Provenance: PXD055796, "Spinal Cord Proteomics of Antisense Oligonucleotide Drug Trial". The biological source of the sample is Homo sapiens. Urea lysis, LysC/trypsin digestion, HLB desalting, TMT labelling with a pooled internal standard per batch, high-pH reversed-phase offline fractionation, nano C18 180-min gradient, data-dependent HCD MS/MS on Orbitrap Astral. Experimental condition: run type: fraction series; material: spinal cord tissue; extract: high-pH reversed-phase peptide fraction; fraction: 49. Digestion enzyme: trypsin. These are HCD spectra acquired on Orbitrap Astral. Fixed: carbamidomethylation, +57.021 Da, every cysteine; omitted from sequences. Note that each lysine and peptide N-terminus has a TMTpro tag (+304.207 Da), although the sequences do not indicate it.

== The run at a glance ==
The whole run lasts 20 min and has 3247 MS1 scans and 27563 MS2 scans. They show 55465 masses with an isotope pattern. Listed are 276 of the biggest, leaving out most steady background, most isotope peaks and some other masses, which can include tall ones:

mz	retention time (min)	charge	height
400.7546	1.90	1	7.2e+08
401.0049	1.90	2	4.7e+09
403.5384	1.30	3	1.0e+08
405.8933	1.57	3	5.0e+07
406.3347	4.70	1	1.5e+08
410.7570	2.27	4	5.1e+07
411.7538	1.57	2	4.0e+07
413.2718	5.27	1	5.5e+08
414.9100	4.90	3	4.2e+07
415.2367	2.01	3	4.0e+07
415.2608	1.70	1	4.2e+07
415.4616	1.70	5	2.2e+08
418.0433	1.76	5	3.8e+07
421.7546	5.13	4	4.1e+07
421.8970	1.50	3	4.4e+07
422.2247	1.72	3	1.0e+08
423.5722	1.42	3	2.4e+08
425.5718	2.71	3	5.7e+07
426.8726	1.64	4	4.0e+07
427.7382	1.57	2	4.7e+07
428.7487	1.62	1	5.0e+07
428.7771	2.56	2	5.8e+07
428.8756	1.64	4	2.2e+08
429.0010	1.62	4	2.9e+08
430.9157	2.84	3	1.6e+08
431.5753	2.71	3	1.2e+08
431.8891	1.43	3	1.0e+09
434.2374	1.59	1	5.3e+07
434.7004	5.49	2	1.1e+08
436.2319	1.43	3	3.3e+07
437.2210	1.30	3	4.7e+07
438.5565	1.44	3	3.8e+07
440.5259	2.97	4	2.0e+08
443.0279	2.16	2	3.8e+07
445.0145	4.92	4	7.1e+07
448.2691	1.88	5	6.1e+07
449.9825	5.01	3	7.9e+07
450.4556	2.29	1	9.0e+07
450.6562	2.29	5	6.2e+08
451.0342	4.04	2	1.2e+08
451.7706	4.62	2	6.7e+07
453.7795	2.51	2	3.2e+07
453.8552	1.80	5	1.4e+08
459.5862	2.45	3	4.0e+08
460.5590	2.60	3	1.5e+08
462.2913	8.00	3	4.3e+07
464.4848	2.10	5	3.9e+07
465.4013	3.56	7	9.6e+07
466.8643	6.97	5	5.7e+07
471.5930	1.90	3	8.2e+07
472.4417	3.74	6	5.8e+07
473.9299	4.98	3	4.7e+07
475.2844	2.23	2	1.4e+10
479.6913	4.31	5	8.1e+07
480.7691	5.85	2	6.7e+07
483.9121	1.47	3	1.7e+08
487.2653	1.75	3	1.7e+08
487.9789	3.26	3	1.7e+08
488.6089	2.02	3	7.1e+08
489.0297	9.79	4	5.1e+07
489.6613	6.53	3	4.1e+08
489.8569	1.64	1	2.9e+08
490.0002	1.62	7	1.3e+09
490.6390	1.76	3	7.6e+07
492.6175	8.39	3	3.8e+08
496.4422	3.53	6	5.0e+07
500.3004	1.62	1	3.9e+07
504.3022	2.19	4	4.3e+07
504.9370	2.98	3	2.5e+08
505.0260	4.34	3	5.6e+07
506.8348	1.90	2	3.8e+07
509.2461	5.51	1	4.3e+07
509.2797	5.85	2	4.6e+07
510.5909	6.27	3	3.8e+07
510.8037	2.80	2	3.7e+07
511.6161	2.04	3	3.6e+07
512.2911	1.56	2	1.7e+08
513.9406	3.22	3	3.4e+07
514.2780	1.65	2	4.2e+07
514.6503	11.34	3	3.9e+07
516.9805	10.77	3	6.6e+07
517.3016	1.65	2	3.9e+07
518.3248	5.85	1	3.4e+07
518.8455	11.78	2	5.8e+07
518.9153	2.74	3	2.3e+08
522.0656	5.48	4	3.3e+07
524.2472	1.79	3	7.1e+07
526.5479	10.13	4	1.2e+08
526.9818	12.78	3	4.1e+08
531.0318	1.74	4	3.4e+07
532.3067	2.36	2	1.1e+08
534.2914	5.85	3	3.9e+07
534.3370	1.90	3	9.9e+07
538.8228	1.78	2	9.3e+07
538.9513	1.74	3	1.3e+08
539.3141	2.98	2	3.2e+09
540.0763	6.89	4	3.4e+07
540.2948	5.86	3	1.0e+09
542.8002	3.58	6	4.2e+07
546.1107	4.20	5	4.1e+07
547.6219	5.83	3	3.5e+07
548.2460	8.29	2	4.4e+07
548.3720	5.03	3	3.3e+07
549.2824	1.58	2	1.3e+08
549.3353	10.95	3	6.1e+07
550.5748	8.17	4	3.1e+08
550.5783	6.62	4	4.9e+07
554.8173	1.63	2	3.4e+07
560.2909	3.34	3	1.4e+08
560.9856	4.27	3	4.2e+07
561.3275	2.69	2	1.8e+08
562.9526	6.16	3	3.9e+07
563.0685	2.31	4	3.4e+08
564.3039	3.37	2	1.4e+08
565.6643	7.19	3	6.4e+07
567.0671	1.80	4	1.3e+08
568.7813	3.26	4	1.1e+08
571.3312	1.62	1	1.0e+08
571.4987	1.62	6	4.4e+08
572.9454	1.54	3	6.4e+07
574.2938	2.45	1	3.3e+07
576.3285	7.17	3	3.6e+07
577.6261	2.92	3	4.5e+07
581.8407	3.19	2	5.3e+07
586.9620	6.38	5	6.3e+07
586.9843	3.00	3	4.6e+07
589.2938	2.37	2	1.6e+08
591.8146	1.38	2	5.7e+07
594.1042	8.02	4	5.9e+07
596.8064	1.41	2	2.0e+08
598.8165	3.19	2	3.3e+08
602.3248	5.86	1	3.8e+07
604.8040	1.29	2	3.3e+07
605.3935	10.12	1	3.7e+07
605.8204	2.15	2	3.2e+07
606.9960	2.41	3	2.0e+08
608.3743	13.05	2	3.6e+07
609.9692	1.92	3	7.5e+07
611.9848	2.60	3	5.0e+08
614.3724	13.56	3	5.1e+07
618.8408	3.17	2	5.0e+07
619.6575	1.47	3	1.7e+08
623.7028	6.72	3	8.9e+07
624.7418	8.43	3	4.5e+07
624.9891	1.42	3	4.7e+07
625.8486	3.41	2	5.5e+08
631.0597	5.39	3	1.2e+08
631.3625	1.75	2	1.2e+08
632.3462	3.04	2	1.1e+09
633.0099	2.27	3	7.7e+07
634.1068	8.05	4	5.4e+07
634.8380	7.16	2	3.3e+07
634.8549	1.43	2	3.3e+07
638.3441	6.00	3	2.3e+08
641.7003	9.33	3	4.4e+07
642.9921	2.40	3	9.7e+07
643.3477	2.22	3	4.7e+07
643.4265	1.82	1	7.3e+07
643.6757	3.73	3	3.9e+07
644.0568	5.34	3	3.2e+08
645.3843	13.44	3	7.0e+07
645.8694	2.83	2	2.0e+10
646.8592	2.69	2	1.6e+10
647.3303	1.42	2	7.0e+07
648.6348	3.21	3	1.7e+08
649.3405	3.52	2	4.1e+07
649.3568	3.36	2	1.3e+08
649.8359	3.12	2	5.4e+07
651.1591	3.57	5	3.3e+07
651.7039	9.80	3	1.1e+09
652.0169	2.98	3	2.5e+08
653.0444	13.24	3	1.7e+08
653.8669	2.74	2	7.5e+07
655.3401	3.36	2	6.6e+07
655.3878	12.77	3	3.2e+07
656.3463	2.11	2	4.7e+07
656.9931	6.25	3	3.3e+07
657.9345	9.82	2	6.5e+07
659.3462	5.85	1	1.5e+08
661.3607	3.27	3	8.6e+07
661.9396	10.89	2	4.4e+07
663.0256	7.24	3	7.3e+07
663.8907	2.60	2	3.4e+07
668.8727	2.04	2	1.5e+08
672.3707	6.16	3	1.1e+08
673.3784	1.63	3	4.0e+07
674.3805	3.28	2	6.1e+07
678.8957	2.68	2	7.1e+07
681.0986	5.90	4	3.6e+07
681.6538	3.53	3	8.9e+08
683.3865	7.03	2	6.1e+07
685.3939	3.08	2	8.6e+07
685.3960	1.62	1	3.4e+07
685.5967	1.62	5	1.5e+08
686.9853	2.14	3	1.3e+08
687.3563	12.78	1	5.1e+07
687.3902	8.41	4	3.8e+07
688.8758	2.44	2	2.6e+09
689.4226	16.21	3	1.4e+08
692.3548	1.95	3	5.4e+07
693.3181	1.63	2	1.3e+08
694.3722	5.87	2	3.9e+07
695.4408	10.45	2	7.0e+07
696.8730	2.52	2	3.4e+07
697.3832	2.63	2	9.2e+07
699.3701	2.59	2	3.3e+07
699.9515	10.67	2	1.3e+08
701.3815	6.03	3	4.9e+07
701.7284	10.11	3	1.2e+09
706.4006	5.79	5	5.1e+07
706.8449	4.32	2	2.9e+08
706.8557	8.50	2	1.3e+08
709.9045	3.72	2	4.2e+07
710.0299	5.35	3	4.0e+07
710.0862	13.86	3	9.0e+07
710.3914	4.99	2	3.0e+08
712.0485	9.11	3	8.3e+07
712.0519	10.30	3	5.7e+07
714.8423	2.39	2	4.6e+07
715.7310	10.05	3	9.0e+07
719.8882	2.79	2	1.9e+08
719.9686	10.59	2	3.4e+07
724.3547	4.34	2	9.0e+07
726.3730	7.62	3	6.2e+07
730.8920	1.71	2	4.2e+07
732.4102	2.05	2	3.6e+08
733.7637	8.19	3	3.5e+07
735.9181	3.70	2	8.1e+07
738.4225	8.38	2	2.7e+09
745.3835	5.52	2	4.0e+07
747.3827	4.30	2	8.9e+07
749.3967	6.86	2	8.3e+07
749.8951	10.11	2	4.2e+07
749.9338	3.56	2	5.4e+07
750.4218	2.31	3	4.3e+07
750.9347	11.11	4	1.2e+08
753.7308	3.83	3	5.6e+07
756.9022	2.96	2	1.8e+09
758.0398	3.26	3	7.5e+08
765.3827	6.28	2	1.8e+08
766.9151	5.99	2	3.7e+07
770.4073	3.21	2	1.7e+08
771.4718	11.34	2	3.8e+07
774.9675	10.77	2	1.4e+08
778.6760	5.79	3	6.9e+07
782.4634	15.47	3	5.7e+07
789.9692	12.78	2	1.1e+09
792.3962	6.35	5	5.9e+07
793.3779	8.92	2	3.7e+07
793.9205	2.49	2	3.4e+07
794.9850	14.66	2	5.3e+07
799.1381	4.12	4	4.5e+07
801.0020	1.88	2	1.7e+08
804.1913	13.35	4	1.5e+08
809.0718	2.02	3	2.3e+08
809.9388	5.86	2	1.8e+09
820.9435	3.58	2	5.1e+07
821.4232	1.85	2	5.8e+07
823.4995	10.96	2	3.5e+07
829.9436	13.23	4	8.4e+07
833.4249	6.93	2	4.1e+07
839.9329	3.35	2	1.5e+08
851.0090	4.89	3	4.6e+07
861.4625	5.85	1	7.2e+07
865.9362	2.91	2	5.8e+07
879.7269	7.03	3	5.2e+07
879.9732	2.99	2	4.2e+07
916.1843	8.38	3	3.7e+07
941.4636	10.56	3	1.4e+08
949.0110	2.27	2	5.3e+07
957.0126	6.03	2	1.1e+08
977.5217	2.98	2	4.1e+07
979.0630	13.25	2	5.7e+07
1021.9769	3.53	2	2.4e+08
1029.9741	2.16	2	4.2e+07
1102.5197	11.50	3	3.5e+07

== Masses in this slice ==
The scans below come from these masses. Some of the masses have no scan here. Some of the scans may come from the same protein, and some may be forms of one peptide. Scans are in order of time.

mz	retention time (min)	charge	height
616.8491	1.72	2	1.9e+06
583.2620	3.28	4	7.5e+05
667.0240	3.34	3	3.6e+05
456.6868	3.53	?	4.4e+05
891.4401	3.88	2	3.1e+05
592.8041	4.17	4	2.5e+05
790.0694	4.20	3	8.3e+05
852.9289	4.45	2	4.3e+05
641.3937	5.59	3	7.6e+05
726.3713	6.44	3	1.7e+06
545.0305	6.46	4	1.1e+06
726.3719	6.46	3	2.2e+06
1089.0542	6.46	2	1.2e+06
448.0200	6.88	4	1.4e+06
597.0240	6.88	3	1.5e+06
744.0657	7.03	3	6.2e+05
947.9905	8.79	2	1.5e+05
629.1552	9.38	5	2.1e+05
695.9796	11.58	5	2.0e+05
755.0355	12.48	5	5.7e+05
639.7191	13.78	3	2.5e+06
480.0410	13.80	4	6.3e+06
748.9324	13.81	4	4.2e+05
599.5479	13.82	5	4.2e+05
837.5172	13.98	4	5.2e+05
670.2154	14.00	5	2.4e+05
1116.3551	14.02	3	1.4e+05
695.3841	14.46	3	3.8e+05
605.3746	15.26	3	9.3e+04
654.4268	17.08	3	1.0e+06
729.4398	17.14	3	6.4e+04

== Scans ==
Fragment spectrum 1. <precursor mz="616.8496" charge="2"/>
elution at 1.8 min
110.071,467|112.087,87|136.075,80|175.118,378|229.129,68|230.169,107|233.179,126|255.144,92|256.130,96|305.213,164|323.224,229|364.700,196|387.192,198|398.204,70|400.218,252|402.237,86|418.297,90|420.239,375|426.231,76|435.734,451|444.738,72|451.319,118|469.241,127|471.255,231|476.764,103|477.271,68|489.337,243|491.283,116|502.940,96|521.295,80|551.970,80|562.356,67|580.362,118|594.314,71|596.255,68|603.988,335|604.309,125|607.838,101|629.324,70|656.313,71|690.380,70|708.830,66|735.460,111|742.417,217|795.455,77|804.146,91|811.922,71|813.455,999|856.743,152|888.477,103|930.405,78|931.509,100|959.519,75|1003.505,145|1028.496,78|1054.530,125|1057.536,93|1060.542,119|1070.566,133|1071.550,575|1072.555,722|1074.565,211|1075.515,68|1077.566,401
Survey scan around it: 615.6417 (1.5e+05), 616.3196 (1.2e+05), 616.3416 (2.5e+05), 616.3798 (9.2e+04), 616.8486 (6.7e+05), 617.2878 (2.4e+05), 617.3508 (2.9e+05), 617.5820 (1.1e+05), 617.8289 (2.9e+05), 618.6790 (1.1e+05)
Likeliest peptide: DAPASAAAVR (99%)
From: Aflatoxin B1 aldehyde reductase member 2 (AKR7A2, O43488)
Assignments: 813.46 (y9), 175.12 (y1), 420.24 (b1), 742.42 (y8), 305.21 (cleaved tag), 469.24 (internal PASAAA), 888.48 (b7), 607.84 (prec-H2O++), 256.13 (internal PAS), 112.09 (immonium R-NH3), 398.20 (internal PASAA)

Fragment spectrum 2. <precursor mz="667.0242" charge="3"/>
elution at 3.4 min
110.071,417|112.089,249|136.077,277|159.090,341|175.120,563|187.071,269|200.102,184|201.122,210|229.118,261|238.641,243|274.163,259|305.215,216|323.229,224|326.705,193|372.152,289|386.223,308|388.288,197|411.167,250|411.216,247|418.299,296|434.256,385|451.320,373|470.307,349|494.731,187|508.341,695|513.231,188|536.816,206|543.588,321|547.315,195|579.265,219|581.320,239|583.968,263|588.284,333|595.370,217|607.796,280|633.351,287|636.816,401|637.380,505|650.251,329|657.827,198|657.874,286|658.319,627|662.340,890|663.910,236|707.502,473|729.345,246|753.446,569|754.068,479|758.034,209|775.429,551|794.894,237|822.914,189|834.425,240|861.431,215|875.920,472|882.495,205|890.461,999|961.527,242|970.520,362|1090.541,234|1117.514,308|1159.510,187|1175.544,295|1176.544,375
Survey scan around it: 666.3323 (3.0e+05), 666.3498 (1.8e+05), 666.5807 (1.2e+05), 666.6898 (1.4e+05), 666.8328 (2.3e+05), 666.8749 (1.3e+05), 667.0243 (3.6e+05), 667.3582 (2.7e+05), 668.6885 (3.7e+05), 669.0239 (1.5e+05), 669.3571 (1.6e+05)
Likeliest peptide: NGADIDVQEGTSGK (99%)
From: NF-kappa-B inhibitor epsilon (NFKBIE, O00221)
Assignments: 890.46 (b6), 662.34 (b4), 508.34 (y2), 753.45 (y5), 775.43 (b5), 451.32 (y1), 595.37 (y3), 305.22 (cleaved tag), 882.50 (y6), 547.32 (b3)

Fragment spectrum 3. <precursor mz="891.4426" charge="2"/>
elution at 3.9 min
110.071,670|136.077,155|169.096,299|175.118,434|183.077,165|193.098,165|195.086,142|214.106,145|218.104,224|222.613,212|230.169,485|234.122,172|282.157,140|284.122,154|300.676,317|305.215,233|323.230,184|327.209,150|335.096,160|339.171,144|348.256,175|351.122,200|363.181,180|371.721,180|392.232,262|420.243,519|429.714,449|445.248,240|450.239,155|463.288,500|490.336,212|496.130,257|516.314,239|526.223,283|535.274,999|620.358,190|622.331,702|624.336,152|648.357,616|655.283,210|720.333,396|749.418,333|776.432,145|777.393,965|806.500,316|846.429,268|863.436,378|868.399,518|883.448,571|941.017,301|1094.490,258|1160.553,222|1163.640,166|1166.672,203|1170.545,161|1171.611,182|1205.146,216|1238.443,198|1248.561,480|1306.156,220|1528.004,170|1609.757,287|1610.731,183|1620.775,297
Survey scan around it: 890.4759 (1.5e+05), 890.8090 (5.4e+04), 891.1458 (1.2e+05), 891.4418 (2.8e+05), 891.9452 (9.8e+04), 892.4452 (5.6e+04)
Likeliest peptide: QTPGPEMDVYQGR (65%); alternatively another sequence or form (35%)
From: 1-phosphatidylinositol 4,5-bisphosphate phosphodiesterase delta-1 (PLCD1, P51178), if the peptide is right
Assignments: 622.33 (y5), 868.40 (y7), 1248.56 (y11), 175.12 (y1), 720.33 (y6-NH3), 1094.49 (y9), 516.31 (b2-H2O), 305.22 (cleaved tag), 1160.55 (b8), 136.08 (immonium Y)

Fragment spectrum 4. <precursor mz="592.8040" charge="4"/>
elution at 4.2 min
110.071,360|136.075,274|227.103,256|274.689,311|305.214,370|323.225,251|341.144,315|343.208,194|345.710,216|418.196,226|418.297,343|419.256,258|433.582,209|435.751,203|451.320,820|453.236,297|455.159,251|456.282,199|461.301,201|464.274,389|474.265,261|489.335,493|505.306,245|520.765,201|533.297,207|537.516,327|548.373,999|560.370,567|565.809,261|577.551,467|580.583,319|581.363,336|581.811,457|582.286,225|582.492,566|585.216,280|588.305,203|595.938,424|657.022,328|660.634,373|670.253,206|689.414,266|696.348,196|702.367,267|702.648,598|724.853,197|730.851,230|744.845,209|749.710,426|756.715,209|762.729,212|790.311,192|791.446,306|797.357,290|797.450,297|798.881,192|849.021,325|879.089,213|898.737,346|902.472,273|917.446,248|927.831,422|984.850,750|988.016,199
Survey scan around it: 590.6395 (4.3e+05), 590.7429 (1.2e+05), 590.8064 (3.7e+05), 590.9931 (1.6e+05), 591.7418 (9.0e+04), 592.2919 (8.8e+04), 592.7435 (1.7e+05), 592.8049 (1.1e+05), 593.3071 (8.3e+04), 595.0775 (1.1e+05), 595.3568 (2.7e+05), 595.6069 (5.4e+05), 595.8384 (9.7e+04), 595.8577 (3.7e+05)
Likeliest peptide: IAAESSENVDCPENPK (99%)
From: Leucine-rich repeat flightless-interacting protein 1 (LRRFIP1, Q32MZ4)
Assignments: 548.37 (y2), 451.32 (y1), 560.37 (b3), 489.34 (b2), 305.21 (cleaved tag), 418.30 (b1), 341.14 (internal PEN), 274.69 (y2++), 689.41 (b4), 582.29 (y7++), 744.85 (y10-NH3++), 435.75 (y5-H2O++), 588.31 (prec-H2O++++)

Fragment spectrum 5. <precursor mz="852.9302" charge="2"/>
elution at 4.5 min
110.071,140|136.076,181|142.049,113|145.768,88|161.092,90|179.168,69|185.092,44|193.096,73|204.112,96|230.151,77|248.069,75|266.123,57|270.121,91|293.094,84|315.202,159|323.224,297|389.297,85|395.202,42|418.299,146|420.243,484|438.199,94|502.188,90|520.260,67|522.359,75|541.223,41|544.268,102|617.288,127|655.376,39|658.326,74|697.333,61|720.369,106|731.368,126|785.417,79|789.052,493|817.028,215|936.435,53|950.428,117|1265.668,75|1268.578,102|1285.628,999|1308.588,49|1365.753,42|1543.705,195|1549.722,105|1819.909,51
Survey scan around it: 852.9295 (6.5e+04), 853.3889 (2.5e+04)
Likeliest peptide: unassigned

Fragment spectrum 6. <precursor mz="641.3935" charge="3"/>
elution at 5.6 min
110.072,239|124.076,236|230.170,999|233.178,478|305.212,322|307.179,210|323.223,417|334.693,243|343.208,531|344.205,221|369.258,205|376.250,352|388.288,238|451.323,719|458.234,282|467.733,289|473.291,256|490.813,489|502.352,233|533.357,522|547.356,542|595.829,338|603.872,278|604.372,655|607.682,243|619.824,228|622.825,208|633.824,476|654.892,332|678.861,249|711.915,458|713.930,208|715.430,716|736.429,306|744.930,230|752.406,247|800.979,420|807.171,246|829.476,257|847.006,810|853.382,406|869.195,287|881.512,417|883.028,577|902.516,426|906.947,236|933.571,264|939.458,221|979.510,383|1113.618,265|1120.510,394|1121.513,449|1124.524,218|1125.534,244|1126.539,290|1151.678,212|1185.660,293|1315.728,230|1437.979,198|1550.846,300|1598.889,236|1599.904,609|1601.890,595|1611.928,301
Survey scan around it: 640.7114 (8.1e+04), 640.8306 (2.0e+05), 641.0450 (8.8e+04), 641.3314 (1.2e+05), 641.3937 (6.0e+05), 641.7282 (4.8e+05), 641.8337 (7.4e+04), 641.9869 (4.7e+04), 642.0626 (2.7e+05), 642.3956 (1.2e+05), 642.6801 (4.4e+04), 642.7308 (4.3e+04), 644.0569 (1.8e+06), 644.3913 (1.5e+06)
Likeliest peptide: KWGINTYK (99%)
From: Arfaptin-2 (ARFIP2, P53365)
Assignments: 451.32 (y1), 715.43 (y3), 604.37 (b5++), 547.36 (b4++), 490.81 (b3++), 654.89 (b6++), 305.21 (cleaved tag), 736.43 (b7++), 1185.66 (y7), 829.48 (y4), 369.26 (b1++)

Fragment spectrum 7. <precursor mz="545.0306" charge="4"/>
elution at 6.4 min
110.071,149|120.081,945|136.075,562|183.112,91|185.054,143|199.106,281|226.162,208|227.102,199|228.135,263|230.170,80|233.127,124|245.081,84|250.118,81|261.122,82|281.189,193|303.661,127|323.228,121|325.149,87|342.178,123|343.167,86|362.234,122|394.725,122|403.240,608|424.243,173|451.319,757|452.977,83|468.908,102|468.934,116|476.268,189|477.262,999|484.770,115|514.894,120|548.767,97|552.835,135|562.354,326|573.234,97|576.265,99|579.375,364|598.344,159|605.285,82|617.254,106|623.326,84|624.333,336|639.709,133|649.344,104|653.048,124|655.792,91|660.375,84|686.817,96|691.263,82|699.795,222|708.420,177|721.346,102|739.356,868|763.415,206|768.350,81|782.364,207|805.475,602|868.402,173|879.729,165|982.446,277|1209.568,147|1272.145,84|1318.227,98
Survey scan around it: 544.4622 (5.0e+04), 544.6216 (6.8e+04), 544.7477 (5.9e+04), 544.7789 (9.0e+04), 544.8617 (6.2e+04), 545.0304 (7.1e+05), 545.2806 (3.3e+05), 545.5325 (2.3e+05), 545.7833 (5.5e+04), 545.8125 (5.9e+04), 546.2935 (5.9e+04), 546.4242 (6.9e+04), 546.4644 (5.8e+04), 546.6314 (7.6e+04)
Likeliest peptide: GDFDENLNYPEQK (99%)
From: Vacuolar protein sorting-associated protein 29 (VPS29, Q9UBQ0)
Assignments: 477.26 (b2), 120.08 (immonium F), 739.36 (b4), 451.32 (y1), 403.24 (y4++), 805.48 (y4), 136.08 (immonium Y), 579.38 (y2), 624.33 (b3), 562.35 (y2-NH3), 199.11 (internal PE-CO), 982.45 (b6), 228.14 (internal NL), 226.16 (y1++), 227.10 (internal PE), 708.42 (y3), 868.40 (b5), 598.34 (y7++), 1209.57 (b8), 233.13 (internal YP-CO), 342.18 (internal NLN), 394.73 (y4-NH3++), 362.23 (b1), 484.77 (y5++), 721.35 (b4-H2O), 261.12 (internal YP)

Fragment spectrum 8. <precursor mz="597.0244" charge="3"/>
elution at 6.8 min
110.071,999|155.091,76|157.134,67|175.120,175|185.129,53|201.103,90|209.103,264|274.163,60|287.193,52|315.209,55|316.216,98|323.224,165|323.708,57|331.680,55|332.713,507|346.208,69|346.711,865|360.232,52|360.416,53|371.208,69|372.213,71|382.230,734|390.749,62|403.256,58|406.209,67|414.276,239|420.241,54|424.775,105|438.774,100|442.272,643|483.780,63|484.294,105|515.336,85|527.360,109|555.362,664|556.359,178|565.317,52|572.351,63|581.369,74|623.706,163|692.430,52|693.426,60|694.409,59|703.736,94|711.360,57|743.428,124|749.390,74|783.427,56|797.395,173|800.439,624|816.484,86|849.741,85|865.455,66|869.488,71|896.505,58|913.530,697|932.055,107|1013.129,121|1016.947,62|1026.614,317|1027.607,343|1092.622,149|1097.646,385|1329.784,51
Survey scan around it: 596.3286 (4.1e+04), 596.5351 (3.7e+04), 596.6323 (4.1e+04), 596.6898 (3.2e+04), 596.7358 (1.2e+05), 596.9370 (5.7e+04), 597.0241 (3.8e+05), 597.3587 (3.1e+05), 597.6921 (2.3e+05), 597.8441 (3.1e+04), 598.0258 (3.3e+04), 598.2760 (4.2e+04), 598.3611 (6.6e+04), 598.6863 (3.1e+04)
Likeliest peptide: HLHAILGPMLLNR (99%)
From: 1-phosphatidylinositol 4,5-bisphosphate phosphodiesterase delta-1 (PLCD1, P51178)
Assignments: 110.07 (immonium H), 346.71 (b3++), 382.23 (b4++), 913.53 (y8), 555.36 (b2), 442.27 (b1), 800.44 (y7), 1097.65 (y10), 1026.61 (y9), 209.10 (internal HA), 414.28 (a1), 175.12 (y1), 743.43 (y6), 527.36 (a2), 438.77 (b5++), 515.34 (y4), 372.21 (y6++), 157.13 (internal AI-CO), 572.35 (b8++), 694.41 (b10++), 896.51 (y8-NH3), 783.43 (y7-NH3), 185.13 (internal AI), 692.43 (b3)

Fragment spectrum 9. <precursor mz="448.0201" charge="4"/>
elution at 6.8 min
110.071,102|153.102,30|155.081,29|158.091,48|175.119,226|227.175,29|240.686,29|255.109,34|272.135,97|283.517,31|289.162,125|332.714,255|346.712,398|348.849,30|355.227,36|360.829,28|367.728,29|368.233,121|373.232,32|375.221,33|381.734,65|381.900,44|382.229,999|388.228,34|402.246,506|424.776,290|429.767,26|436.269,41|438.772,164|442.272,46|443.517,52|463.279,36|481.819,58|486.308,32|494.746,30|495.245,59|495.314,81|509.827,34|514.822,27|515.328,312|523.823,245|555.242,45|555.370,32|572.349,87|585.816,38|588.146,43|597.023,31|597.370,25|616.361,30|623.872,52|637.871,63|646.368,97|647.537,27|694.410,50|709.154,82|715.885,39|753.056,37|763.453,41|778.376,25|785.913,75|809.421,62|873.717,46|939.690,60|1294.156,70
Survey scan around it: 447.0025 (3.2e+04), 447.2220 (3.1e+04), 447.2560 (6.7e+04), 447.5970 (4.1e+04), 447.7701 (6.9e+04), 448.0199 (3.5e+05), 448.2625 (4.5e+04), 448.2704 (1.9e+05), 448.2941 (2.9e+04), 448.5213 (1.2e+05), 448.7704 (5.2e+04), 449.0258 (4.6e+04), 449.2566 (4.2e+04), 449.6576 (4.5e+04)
Same neutral mass as scan 8, in a different charge state and at about the same time. Recurring here: scan 8's b1, b3++, b4++, b5++, b8++, b10++, y1 and y4.
Likeliest peptide: HLHAILGPMLLNR (99%)
From: 1-phosphatidylinositol 4,5-bisphosphate phosphodiesterase delta-1 (PLCD1, P51178)
Assignments: 382.23 (b4++), 402.25 (y3), 346.71 (b3++), 515.33 (y4), 523.82 (b7++), 175.12 (y1), 438.77 (b5++), 289.16 (y2), 110.07 (immonium H), 272.14 (y2-NH3), 646.37 (y5), 572.35 (b8++), 495.31 (b6++), 637.87 (b9++), 443.52 (prec-H2O++++), 694.41 (b10++), 158.09 (y1-NH3), 442.27 (b1), 381.90 (b8+++), 763.45 (b4), 463.28 (b10+++), 486.31 (b6-H2O++), 597.02 (prec+++), 155.08 (internal GP), 227.18 (internal IL), 514.82 (b7-H2O++), 429.77 (b5-H2O++)

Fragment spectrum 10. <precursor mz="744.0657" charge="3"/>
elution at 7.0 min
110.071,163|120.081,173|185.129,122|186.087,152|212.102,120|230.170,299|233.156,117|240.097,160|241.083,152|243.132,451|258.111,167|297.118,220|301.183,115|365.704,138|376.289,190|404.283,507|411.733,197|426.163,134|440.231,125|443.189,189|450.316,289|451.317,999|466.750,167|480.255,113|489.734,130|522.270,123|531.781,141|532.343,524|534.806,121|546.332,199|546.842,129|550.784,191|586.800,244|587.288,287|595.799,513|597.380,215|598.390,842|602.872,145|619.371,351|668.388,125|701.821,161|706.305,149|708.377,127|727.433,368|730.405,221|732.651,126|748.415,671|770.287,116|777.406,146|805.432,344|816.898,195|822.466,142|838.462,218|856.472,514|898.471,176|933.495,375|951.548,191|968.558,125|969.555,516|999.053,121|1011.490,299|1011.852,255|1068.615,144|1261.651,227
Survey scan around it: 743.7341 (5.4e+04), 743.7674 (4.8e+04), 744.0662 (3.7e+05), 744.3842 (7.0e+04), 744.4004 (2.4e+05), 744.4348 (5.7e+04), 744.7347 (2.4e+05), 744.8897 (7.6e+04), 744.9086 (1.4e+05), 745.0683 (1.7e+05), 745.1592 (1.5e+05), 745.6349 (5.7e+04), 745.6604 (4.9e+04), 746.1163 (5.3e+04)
Likeliest peptide: VQSEGQQEALEEFK (99%)
From: Phospholipid-transporting ATPase ABCA3 (ABCA3, Q99758)
Assignments: 451.32 (y1), 598.39 (y2), 748.42 (b4), 532.34 (b2), 969.56 (y5), 856.47 (y4), 404.28 (b1), 243.13 (internal LE), 933.50 (b6), 727.43 (y3), 619.37 (b3), 805.43 (b5), 1261.65 (b9), 730.41 (b4-H2O), 838.46 (y4-H2O), 951.55 (y5-H2O), 376.29 (a1), 443.19 (internal EGQQ), 120.08 (immonium F), 186.09 (internal GQ), 185.13 (internal AL)

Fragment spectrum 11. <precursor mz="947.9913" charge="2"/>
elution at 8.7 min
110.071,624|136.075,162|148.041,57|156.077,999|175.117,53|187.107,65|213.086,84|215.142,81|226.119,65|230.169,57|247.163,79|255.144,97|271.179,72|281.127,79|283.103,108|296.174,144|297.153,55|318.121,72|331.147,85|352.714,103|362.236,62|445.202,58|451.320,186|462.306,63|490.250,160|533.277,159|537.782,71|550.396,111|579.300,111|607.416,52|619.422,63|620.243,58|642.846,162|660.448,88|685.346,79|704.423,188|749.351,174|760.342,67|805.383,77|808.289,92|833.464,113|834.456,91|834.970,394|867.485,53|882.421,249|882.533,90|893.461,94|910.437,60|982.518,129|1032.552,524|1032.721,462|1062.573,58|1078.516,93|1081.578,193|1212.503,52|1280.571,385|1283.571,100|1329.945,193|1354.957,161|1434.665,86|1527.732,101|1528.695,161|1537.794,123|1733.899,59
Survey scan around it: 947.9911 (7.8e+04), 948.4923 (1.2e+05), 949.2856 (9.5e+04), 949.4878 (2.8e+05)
Likeliest peptide: TANLYDVETSELVH (99%)
From: WD repeat-containing protein 37 (WDR37, Q9Y2I8)
Assignments: 156.08 (y1), 110.07 (immonium H), 1081.58 (b7), 704.42 (b4), 136.08 (immonium Y), 982.52 (b6), 1527.73 (b11), 255.14 (y2), 685.35 (y6), 867.49 (b5)

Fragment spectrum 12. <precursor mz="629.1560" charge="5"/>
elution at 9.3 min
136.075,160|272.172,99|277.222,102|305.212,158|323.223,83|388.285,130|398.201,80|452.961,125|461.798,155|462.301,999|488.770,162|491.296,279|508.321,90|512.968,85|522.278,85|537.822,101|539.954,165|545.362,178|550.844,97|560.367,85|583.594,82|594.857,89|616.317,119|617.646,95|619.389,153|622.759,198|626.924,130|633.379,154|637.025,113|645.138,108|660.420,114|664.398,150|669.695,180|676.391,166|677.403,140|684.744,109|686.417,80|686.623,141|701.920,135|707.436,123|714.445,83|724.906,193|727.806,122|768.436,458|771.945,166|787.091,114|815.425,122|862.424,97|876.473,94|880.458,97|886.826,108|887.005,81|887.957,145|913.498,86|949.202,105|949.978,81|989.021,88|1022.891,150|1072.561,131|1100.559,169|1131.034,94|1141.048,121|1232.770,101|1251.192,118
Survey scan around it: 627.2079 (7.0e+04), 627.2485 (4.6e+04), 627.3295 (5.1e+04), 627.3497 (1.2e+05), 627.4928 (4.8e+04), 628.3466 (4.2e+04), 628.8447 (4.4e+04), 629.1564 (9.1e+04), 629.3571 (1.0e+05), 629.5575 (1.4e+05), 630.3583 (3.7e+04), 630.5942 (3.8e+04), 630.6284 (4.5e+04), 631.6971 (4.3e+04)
Likeliest peptide: WKPPM[Oxidation]IDNPSYQGIWKPR (90%)
From: Calnexin (CANX, P27824)
Assignments: 462.30 (b2++), 768.44 (y10++), 491.30 (b1), 676.39 (y8++), 136.08 (immonium Y), 305.21 (cleaved tag), 272.17 (y2), 550.84 (b4-NH3++), 594.86 (y7++)

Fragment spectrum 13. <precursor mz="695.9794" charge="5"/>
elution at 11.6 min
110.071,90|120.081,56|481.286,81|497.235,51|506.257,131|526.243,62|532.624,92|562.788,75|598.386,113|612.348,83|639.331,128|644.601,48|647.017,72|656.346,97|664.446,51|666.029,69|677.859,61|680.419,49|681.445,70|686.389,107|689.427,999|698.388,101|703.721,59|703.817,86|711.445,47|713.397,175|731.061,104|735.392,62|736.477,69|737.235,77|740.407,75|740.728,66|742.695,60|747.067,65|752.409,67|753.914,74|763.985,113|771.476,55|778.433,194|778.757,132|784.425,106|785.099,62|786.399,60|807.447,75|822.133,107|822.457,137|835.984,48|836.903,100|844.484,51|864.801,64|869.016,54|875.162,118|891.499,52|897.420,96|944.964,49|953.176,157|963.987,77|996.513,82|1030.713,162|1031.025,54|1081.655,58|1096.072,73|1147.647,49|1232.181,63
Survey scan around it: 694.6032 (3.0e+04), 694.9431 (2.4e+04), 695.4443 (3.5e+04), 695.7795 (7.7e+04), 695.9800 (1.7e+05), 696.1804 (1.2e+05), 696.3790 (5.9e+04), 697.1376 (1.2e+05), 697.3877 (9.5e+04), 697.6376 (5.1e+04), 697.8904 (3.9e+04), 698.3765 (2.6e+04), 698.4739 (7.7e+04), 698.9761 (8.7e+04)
Likeliest peptide: KYHQYIVECHGITLLPQFLGMYR via the M+1 peak (50%); alternatively another sequence or form (50%)
From: Phosphatidylinositol 5-phosphate 4-kinase type-2 alpha (PIP4K2A, P48426), if the peptide is right
Assignments: 506.26 (y8++), 639.33 (y5), 822.13 (b15+++), 784.43 (b14+++), 656.35 (b10+++), 897.42 (y7-NH3), 110.07 (immonium H), 481.29 (b6+++), 526.24 (y4), 786.40 (y6), 120.08 (immonium F)

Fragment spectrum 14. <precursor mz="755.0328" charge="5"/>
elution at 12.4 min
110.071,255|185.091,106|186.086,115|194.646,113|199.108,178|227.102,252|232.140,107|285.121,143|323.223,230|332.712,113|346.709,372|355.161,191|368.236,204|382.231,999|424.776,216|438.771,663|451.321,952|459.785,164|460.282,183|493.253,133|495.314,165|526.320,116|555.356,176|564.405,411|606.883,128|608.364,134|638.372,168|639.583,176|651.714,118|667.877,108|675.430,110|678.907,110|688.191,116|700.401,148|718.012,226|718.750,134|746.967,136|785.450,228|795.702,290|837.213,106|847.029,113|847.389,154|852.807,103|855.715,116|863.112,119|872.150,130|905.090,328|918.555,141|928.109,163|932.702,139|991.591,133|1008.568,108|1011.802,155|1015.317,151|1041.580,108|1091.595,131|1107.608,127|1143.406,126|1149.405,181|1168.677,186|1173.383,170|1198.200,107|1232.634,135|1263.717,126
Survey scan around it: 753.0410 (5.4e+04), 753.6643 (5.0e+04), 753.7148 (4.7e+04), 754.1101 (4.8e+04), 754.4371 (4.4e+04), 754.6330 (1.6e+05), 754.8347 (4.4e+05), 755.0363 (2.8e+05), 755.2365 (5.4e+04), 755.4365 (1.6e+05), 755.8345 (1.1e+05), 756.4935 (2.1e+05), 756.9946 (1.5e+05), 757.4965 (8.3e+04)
Likeliest peptide: HLHAILGPMLLN[Deamidated]RPLDGVTNSLPSPEQLK via the M+1 peak (75%); alternatively HLHAILGPMLLNRPLDGVTN[Deamidated]SLPSPEQLK via the M+1 peak (10%); alternatively another sequence or form (15%)
From: 1-phosphatidylinositol 4,5-bisphosphate phosphodiesterase delta-1 (PLCD1, P51178)
Assignments, assuming the first: 382.23 (b4++), 451.32 (y1), 438.77 (b5++), 564.41 (y2), 346.71 (b3++), 110.07 (immonium H), 227.10 (internal PE), 785.45 (b19+++), 355.16 (internal PEQ), 1168.68 (b19-H2O++), 199.11 (internal PE-CO), 555.36 (b2), 495.31 (b6++), 459.79 (y5++), 700.40 (y10-NH3++), 918.56 (y5), 718.75 (b17+++), 608.36 (y8++), 991.59 (b15++), 675.43 (y3-NH3), 185.09 (internal PS)

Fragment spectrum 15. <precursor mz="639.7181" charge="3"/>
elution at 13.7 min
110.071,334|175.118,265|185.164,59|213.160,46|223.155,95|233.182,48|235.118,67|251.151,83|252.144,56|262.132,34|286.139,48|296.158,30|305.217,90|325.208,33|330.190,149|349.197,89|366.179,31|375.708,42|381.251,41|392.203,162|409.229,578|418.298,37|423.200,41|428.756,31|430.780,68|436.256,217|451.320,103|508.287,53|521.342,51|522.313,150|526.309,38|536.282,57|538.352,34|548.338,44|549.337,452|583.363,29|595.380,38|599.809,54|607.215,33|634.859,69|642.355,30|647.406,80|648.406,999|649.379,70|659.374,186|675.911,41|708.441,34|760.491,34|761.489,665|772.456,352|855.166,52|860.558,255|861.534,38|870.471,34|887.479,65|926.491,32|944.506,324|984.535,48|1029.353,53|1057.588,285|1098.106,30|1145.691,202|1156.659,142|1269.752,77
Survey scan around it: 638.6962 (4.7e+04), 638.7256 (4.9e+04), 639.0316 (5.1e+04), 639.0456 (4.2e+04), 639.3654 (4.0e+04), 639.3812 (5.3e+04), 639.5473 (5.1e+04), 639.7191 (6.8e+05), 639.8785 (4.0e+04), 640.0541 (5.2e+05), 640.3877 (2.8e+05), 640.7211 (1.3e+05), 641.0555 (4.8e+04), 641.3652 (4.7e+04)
Likeliest peptide: MLVLVLGDLHIPHR (99%)
From: Vacuolar protein sorting-associated protein 29 (VPS29, Q9UBQ0)
Assignments: 648.41 (b3), 761.49 (b4), 409.23 (y3), 549.34 (b2), 772.46 (y6), 110.07 (immonium H), 944.51 (y8), 1057.59 (y9), 175.12 (y1), 860.56 (b5), 436.26 (b1), 1145.69 (b8), 659.37 (y5), 392.20 (y3-NH3), 522.31 (y4), 330.19 (y5++), 1156.66 (y10), 223.16 (internal LH-CO), 251.15 (internal LH), 1269.75 (y11), 235.12 (internal PH), 887.48 (y7), 185.16 (internal LV-CO), 521.34 (a2), 286.14 (internal LGD), 213.16 (internal LV), 423.20 (internal GDLH), 926.49 (y8-H2O), 366.18 (internal DLH)

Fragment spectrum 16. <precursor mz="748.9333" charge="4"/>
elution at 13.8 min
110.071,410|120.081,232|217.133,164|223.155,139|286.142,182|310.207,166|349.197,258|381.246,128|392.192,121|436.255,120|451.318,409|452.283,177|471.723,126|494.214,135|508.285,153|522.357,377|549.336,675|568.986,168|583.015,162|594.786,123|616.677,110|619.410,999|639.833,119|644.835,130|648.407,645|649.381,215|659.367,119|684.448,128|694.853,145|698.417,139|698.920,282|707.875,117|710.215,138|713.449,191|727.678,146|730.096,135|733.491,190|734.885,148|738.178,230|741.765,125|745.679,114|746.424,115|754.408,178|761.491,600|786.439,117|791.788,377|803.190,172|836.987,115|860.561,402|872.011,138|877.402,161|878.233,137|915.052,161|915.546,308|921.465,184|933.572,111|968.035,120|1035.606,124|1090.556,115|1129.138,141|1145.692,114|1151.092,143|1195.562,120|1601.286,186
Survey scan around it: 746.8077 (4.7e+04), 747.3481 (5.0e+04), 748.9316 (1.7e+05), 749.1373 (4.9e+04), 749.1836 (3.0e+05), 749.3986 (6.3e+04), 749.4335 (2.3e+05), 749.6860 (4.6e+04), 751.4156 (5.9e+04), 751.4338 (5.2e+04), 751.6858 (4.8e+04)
Against scan 15, this peptide measures about 1075.57 Da heavier. The peaks in common include scan 15's b1, b2, b3, b4, b5 and b8.
Likeliest peptide: MLVLVLGDLHIPHR[Deamidated]CNSLPAK (80%); alternatively MLVLVLGDLHIPHRCNSLPAK via the M+1 peak (5%); alternatively another sequence or form (15%)
The extra dalton could be deamidation or an isotope peak.
From: Vacuolar protein sorting-associated protein 29 (VPS29, Q9UBQ0)
Assignments, assuming the first: 619.41 (y3), 549.34 (b2), 648.41 (b3), 761.49 (b4), 110.07 (immonium H), 451.32 (y1), 860.56 (b5), 522.36 (y2), 915.55 (y6-H2O), 733.49 (a4), 286.14 (internal LGD), 754.41 (b17+++), 310.21 (y3++), 698.42 (b10++), 872.01 (b13++), 436.26 (b1), 1145.69 (b8), 933.57 (y6), 616.68 (y13+++)

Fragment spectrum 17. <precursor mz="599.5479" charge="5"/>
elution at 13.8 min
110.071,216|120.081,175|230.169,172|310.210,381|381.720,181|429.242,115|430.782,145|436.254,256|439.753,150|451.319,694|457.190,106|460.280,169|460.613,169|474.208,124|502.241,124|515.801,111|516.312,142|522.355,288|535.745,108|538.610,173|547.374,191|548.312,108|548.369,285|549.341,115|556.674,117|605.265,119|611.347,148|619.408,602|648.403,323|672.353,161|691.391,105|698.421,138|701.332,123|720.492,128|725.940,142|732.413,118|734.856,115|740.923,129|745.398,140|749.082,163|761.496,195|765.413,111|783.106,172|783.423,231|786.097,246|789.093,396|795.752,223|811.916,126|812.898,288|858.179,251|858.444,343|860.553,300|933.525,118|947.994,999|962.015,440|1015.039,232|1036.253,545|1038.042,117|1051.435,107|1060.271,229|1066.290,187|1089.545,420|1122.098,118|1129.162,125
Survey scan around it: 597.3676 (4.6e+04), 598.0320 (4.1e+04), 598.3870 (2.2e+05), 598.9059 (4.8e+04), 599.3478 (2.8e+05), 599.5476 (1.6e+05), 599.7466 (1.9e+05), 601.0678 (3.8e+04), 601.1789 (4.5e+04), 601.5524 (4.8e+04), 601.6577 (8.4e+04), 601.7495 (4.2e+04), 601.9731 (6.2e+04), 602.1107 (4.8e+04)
Likeliest peptide: MLVLVLGDLHIPHRCN[Deamidated]SLPAK via the M+1 peak (85%); alternatively another sequence or form (15%)
From: Vacuolar protein sorting-associated protein 29 (VPS29, Q9UBQ0)
Assignments: 451.32 (y1), 619.41 (y3), 310.21 (y3++), 648.40 (b3), 860.55 (b5), 522.36 (y2), 436.25 (b1), 110.07 (immonium H), 761.50 (b4), 698.42 (b10++), 1122.10 (b17-H2O++), 549.34 (b2)

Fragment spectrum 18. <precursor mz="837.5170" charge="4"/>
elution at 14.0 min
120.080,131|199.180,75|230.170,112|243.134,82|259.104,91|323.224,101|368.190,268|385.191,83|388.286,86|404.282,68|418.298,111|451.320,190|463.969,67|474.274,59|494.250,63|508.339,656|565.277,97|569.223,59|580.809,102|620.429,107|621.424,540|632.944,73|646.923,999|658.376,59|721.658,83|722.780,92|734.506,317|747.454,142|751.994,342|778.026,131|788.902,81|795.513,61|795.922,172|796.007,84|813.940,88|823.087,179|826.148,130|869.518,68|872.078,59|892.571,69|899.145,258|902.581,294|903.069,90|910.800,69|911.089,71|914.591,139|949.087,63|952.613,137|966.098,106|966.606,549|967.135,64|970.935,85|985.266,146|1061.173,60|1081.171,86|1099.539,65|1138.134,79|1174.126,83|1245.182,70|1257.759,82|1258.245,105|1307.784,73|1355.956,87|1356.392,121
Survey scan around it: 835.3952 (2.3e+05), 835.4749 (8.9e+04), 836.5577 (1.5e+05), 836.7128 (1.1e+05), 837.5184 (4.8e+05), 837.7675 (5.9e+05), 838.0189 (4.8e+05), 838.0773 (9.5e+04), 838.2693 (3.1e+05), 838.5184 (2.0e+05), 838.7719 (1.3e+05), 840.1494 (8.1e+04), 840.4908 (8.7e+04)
Likeliest peptide: VTLELKPLSTLQPGVNSGAVILGK (99%)
From: Tetratricopeptide repeat protein 5 (TTC5, Q8N0Z6)
Assignments: 646.92 (b6++), 508.34 (y2), 966.61 (b12++), 621.42 (y3), 751.99 (b8++), 734.51 (y4), 902.58 (b11++), 368.19 (internal PGVN), 451.32 (y1), 747.45 (b4), 259.10 (internal NSG), 796.01 (b9++ isotope), 243.13 (internal LE), 1257.76 (b19++), 404.28 (b1), 795.51 (b9++)

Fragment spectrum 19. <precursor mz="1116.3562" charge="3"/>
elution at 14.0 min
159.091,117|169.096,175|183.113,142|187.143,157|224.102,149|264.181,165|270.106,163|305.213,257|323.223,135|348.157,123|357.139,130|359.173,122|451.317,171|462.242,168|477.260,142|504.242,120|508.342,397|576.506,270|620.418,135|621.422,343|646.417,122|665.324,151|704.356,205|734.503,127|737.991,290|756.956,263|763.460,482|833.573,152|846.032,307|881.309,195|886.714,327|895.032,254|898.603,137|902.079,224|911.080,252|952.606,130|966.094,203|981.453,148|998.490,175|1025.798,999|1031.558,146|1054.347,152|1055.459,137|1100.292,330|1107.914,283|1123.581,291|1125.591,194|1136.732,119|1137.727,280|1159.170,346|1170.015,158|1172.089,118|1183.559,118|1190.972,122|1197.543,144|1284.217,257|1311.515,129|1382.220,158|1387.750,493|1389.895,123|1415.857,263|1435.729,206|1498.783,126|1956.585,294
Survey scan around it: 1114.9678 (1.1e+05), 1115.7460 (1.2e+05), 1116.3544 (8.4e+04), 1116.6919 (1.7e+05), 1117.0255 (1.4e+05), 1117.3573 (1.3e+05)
The same neutral mass as scan 18, at another charge and at about the same time. Recurring here: that scan's y1, y2, y3 and y4.
Likeliest peptide: VTLELKPLSTLQPGVNSGAVILGK (90%)
From: Tetratricopeptide repeat protein 5 (TTC5, Q8N0Z6)
Assignments: 763.46 (y13-H2O++), 508.34 (y2), 621.42 (y3), 846.03 (b10++), 1415.86 (y12), 305.21 (cleaved tag), 451.32 (y1), 833.57 (y5), 734.50 (y4), 1389.90 (b7)

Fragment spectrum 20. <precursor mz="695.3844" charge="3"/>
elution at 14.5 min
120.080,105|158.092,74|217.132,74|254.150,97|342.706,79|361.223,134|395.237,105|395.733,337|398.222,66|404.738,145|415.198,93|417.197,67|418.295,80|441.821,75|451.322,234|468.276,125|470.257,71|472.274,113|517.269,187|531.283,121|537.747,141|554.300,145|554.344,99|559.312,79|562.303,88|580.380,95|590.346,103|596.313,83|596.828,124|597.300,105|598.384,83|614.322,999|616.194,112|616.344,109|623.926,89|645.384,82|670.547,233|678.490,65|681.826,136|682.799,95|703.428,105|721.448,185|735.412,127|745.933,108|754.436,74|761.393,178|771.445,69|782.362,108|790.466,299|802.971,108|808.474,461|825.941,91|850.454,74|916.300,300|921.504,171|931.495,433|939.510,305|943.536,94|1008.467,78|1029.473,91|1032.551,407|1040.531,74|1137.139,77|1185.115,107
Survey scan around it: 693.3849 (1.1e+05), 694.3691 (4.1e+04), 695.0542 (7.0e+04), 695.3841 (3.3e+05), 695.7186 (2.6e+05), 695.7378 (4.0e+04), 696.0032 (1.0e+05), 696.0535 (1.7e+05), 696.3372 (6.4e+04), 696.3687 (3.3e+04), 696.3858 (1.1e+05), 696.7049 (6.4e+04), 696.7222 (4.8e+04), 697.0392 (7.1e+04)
Likeliest peptide: TTTLSMLTGLFPPTSGR (99%)
From: Phospholipid-transporting ATPase ABCA3 (ABCA3, Q99758)
Assignments: 614.32 (y6), 808.47 (b5), 931.50 (y9), 1032.55 (y10), 939.51 (b6), 790.47 (b5-H2O), 517.27 (y5), 721.45 (b4), 761.39 (y7), 921.50 (b6-H2O), 597.30 (y6-NH3), 703.43 (b4-H2O), 120.08 (immonium F), 590.35 (b3-H2O), 596.31 (y6-H2O), 158.09 (y1-NH3)

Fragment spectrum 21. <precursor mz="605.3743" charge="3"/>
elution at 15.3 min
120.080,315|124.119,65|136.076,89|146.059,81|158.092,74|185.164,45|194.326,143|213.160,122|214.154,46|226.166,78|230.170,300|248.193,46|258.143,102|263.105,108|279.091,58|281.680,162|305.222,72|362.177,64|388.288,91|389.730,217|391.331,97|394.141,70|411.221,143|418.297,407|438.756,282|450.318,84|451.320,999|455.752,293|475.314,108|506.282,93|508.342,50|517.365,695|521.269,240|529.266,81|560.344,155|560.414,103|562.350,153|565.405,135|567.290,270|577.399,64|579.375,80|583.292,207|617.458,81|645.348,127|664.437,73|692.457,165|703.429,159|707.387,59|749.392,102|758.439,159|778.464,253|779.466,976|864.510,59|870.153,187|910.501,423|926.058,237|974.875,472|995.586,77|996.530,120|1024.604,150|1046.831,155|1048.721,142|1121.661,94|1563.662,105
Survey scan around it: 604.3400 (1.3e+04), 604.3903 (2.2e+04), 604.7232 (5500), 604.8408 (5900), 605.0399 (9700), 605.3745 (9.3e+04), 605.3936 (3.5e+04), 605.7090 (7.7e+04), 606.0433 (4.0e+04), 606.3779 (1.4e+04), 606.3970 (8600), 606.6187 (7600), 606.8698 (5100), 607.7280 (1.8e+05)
Likeliest peptide: LVFDMLVLQK (99%)
From: Exportin-4 (XPO4, Q9C0E2)
Assignments: 451.32 (y1), 779.47 (b4), 517.37 (b2), 910.50 (b5), 418.30 (b1), 120.08 (immonium F), 692.46 (y3), 281.68 (y2-NH3++), 562.35 (y2-NH3), 579.38 (y2), 226.17 (y1++), 664.44 (b3), 394.14 (internal FDM)

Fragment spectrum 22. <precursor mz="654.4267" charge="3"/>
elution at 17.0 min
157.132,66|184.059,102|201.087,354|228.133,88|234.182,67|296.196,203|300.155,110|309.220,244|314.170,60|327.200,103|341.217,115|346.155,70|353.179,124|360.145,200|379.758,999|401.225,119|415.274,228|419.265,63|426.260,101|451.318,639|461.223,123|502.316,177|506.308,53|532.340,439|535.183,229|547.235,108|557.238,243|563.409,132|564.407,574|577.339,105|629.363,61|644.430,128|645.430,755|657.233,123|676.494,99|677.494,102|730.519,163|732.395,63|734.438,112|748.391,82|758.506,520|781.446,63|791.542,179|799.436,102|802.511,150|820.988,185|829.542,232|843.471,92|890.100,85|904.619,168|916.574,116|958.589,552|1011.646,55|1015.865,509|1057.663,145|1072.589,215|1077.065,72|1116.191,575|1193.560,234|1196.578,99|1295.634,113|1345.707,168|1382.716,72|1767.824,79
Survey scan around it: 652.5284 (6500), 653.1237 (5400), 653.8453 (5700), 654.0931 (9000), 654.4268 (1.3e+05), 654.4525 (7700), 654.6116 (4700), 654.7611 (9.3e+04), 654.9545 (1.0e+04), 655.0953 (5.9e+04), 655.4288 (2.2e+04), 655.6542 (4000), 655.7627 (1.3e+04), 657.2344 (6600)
Likeliest peptide: NLLLAEVINIIK (99%)
From: 4-aminobutyrate aminotransferase, mitochondrial (ABAT, P80404)
Assignments: 645.43 (b3), 451.32 (y1), 564.41 (y2), 958.59 (b6), 758.51 (b4), 532.34 (b2), 829.54 (b5), 791.54 (y4), 904.62 (y5), 730.52 (a4), 1057.66 (b7), 341.22 (internal INI), 300.16 (internal AEV), 677.49 (y3), 419.27 (b1), 314.17 (internal LAE)

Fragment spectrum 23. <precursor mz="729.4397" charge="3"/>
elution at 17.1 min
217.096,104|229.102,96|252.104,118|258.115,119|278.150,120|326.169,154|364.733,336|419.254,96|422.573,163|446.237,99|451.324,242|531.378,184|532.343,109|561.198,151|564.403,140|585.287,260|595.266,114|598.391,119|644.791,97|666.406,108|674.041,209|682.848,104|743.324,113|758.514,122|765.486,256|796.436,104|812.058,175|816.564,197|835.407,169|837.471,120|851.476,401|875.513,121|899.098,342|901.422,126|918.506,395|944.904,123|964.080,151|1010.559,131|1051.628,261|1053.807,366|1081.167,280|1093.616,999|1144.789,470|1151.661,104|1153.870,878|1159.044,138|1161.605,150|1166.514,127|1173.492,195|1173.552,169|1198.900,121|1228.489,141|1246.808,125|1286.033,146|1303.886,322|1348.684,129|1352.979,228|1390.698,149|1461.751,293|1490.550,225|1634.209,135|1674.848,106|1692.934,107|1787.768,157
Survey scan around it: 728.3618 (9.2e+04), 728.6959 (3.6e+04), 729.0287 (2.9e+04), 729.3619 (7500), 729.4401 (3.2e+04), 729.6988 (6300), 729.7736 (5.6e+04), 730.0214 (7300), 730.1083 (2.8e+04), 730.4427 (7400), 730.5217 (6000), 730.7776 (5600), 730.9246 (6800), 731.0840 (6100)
Likeliest peptide: NILTEIYRIVSQK via the M+1 peak (40%); alternatively NILTEIYRIVSQ[Deamidated]K (15%); alternatively another sequence or form (45%)
The extra dalton could be deamidation or an isotope peak.
From: Ras-related protein Rab-11B (RAB11B, Q15907), if the peptide is right
Assignments, assuming the first: 765.49 (y4), 451.32 (y1), 875.51 (b5), 532.34 (b2), 666.41 (y3), 1151.66 (b7), 419.25 (b1)

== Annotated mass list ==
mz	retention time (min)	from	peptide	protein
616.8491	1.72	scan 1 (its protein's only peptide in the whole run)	DAPASAAAVR	AKR7A2 (rests on one peptide)
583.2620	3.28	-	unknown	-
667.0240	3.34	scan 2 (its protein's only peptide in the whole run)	NGADIDVQEGTSGK	NFKBIE (rests on one peptide)
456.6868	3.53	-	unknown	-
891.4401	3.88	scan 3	QTPGPEMDVYQGR (uncertain)	PLCD1, if the peptide is right
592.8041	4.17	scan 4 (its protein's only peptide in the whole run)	IAAESSENVDCPENPK	LRRFIP1 (rests on one peptide)
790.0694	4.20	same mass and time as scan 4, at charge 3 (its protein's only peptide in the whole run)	IAAESSENVDCPENPK	LRRFIP1 (rests on one peptide)
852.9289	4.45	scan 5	unknown	-
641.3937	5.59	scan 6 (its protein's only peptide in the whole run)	KWGINTYK	ARFIP2 (rests on one peptide)
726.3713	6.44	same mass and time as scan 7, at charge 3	GDFDENLNYPEQK	VPS29
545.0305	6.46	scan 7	GDFDENLNYPEQK	VPS29
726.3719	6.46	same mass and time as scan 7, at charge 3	GDFDENLNYPEQK	VPS29
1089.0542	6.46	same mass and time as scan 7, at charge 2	GDFDENLNYPEQK	VPS29
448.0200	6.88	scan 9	HLHAILGPMLLNR	PLCD1
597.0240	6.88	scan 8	HLHAILGPMLLNR	PLCD1
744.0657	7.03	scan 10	VQSEGQQEALEEFK	ABCA3
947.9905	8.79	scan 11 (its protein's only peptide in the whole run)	TANLYDVETSELVH	WDR37 (rests on one peptide)
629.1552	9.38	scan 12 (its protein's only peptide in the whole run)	WKPPM[Oxidation]IDNPSYQGIWKPR	CANX (rests on one peptide)
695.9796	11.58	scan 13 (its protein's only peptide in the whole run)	KYHQYIVECHGITLLPQFLGMYR via the M+1 peak (uncertain)	PIP4K2A, if the peptide is right (rests on one peptide)
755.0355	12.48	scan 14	HLHAILGPMLLN[Deamidated]RPLDGVTNSLPSPEQLK via the M+1 peak (uncertain)	PLCD1
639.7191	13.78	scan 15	MLVLVLGDLHIPHR	VPS29
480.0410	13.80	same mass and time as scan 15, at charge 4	MLVLVLGDLHIPHR	VPS29
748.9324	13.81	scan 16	MLVLVLGDLHIPHR[Deamidated]CNSLPAK (uncertain)	VPS29
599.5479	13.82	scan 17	MLVLVLGDLHIPHRCN[Deamidated]SLPAK via the M+1 peak	VPS29
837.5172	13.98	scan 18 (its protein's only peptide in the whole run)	VTLELKPLSTLQPGVNSGAVILGK	TTC5 (rests on one peptide)
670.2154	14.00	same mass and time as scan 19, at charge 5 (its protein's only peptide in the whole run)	VTLELKPLSTLQPGVNSGAVILGK	TTC5 (rests on one peptide)
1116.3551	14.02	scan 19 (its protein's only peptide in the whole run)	VTLELKPLSTLQPGVNSGAVILGK	TTC5 (rests on one peptide)
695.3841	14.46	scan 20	TTTLSMLTGLFPPTSGR	ABCA3
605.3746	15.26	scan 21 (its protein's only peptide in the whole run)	LVFDMLVLQK	XPO4 (rests on one peptide)
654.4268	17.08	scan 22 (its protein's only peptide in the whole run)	NLLLAEVINIIK	ABAT (rests on one peptide)
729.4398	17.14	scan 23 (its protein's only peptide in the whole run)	NILTEIYRIVSQK via the M+1 peak (only a guess)	RAB11B, if the peptide is right (rests on one peptide)

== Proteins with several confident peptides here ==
- Scans 7, 15, 16 and 17: 3 peptides of Vacuolar protein sorting-associated protein 29 (VPS29, Q9UBQ0). These scans cover residues 1-21 and 61-73 of its 182 residues.
- Scans 8, 9 and 14: 2 peptides of 1-phosphatidylinositol 4,5-bisphosphate phosphodiesterase delta-1 (PLCD1, P51178). These scans cover residues 404-432 of its 756 residues. Scan 3 may belong here too.
- Scans 10 and 20: 2 peptides of Phospholipid-transporting ATPase ABCA3 (ABCA3, Q99758). These scans cover residues 573-589 and 1615-1628 of its 1704 residues.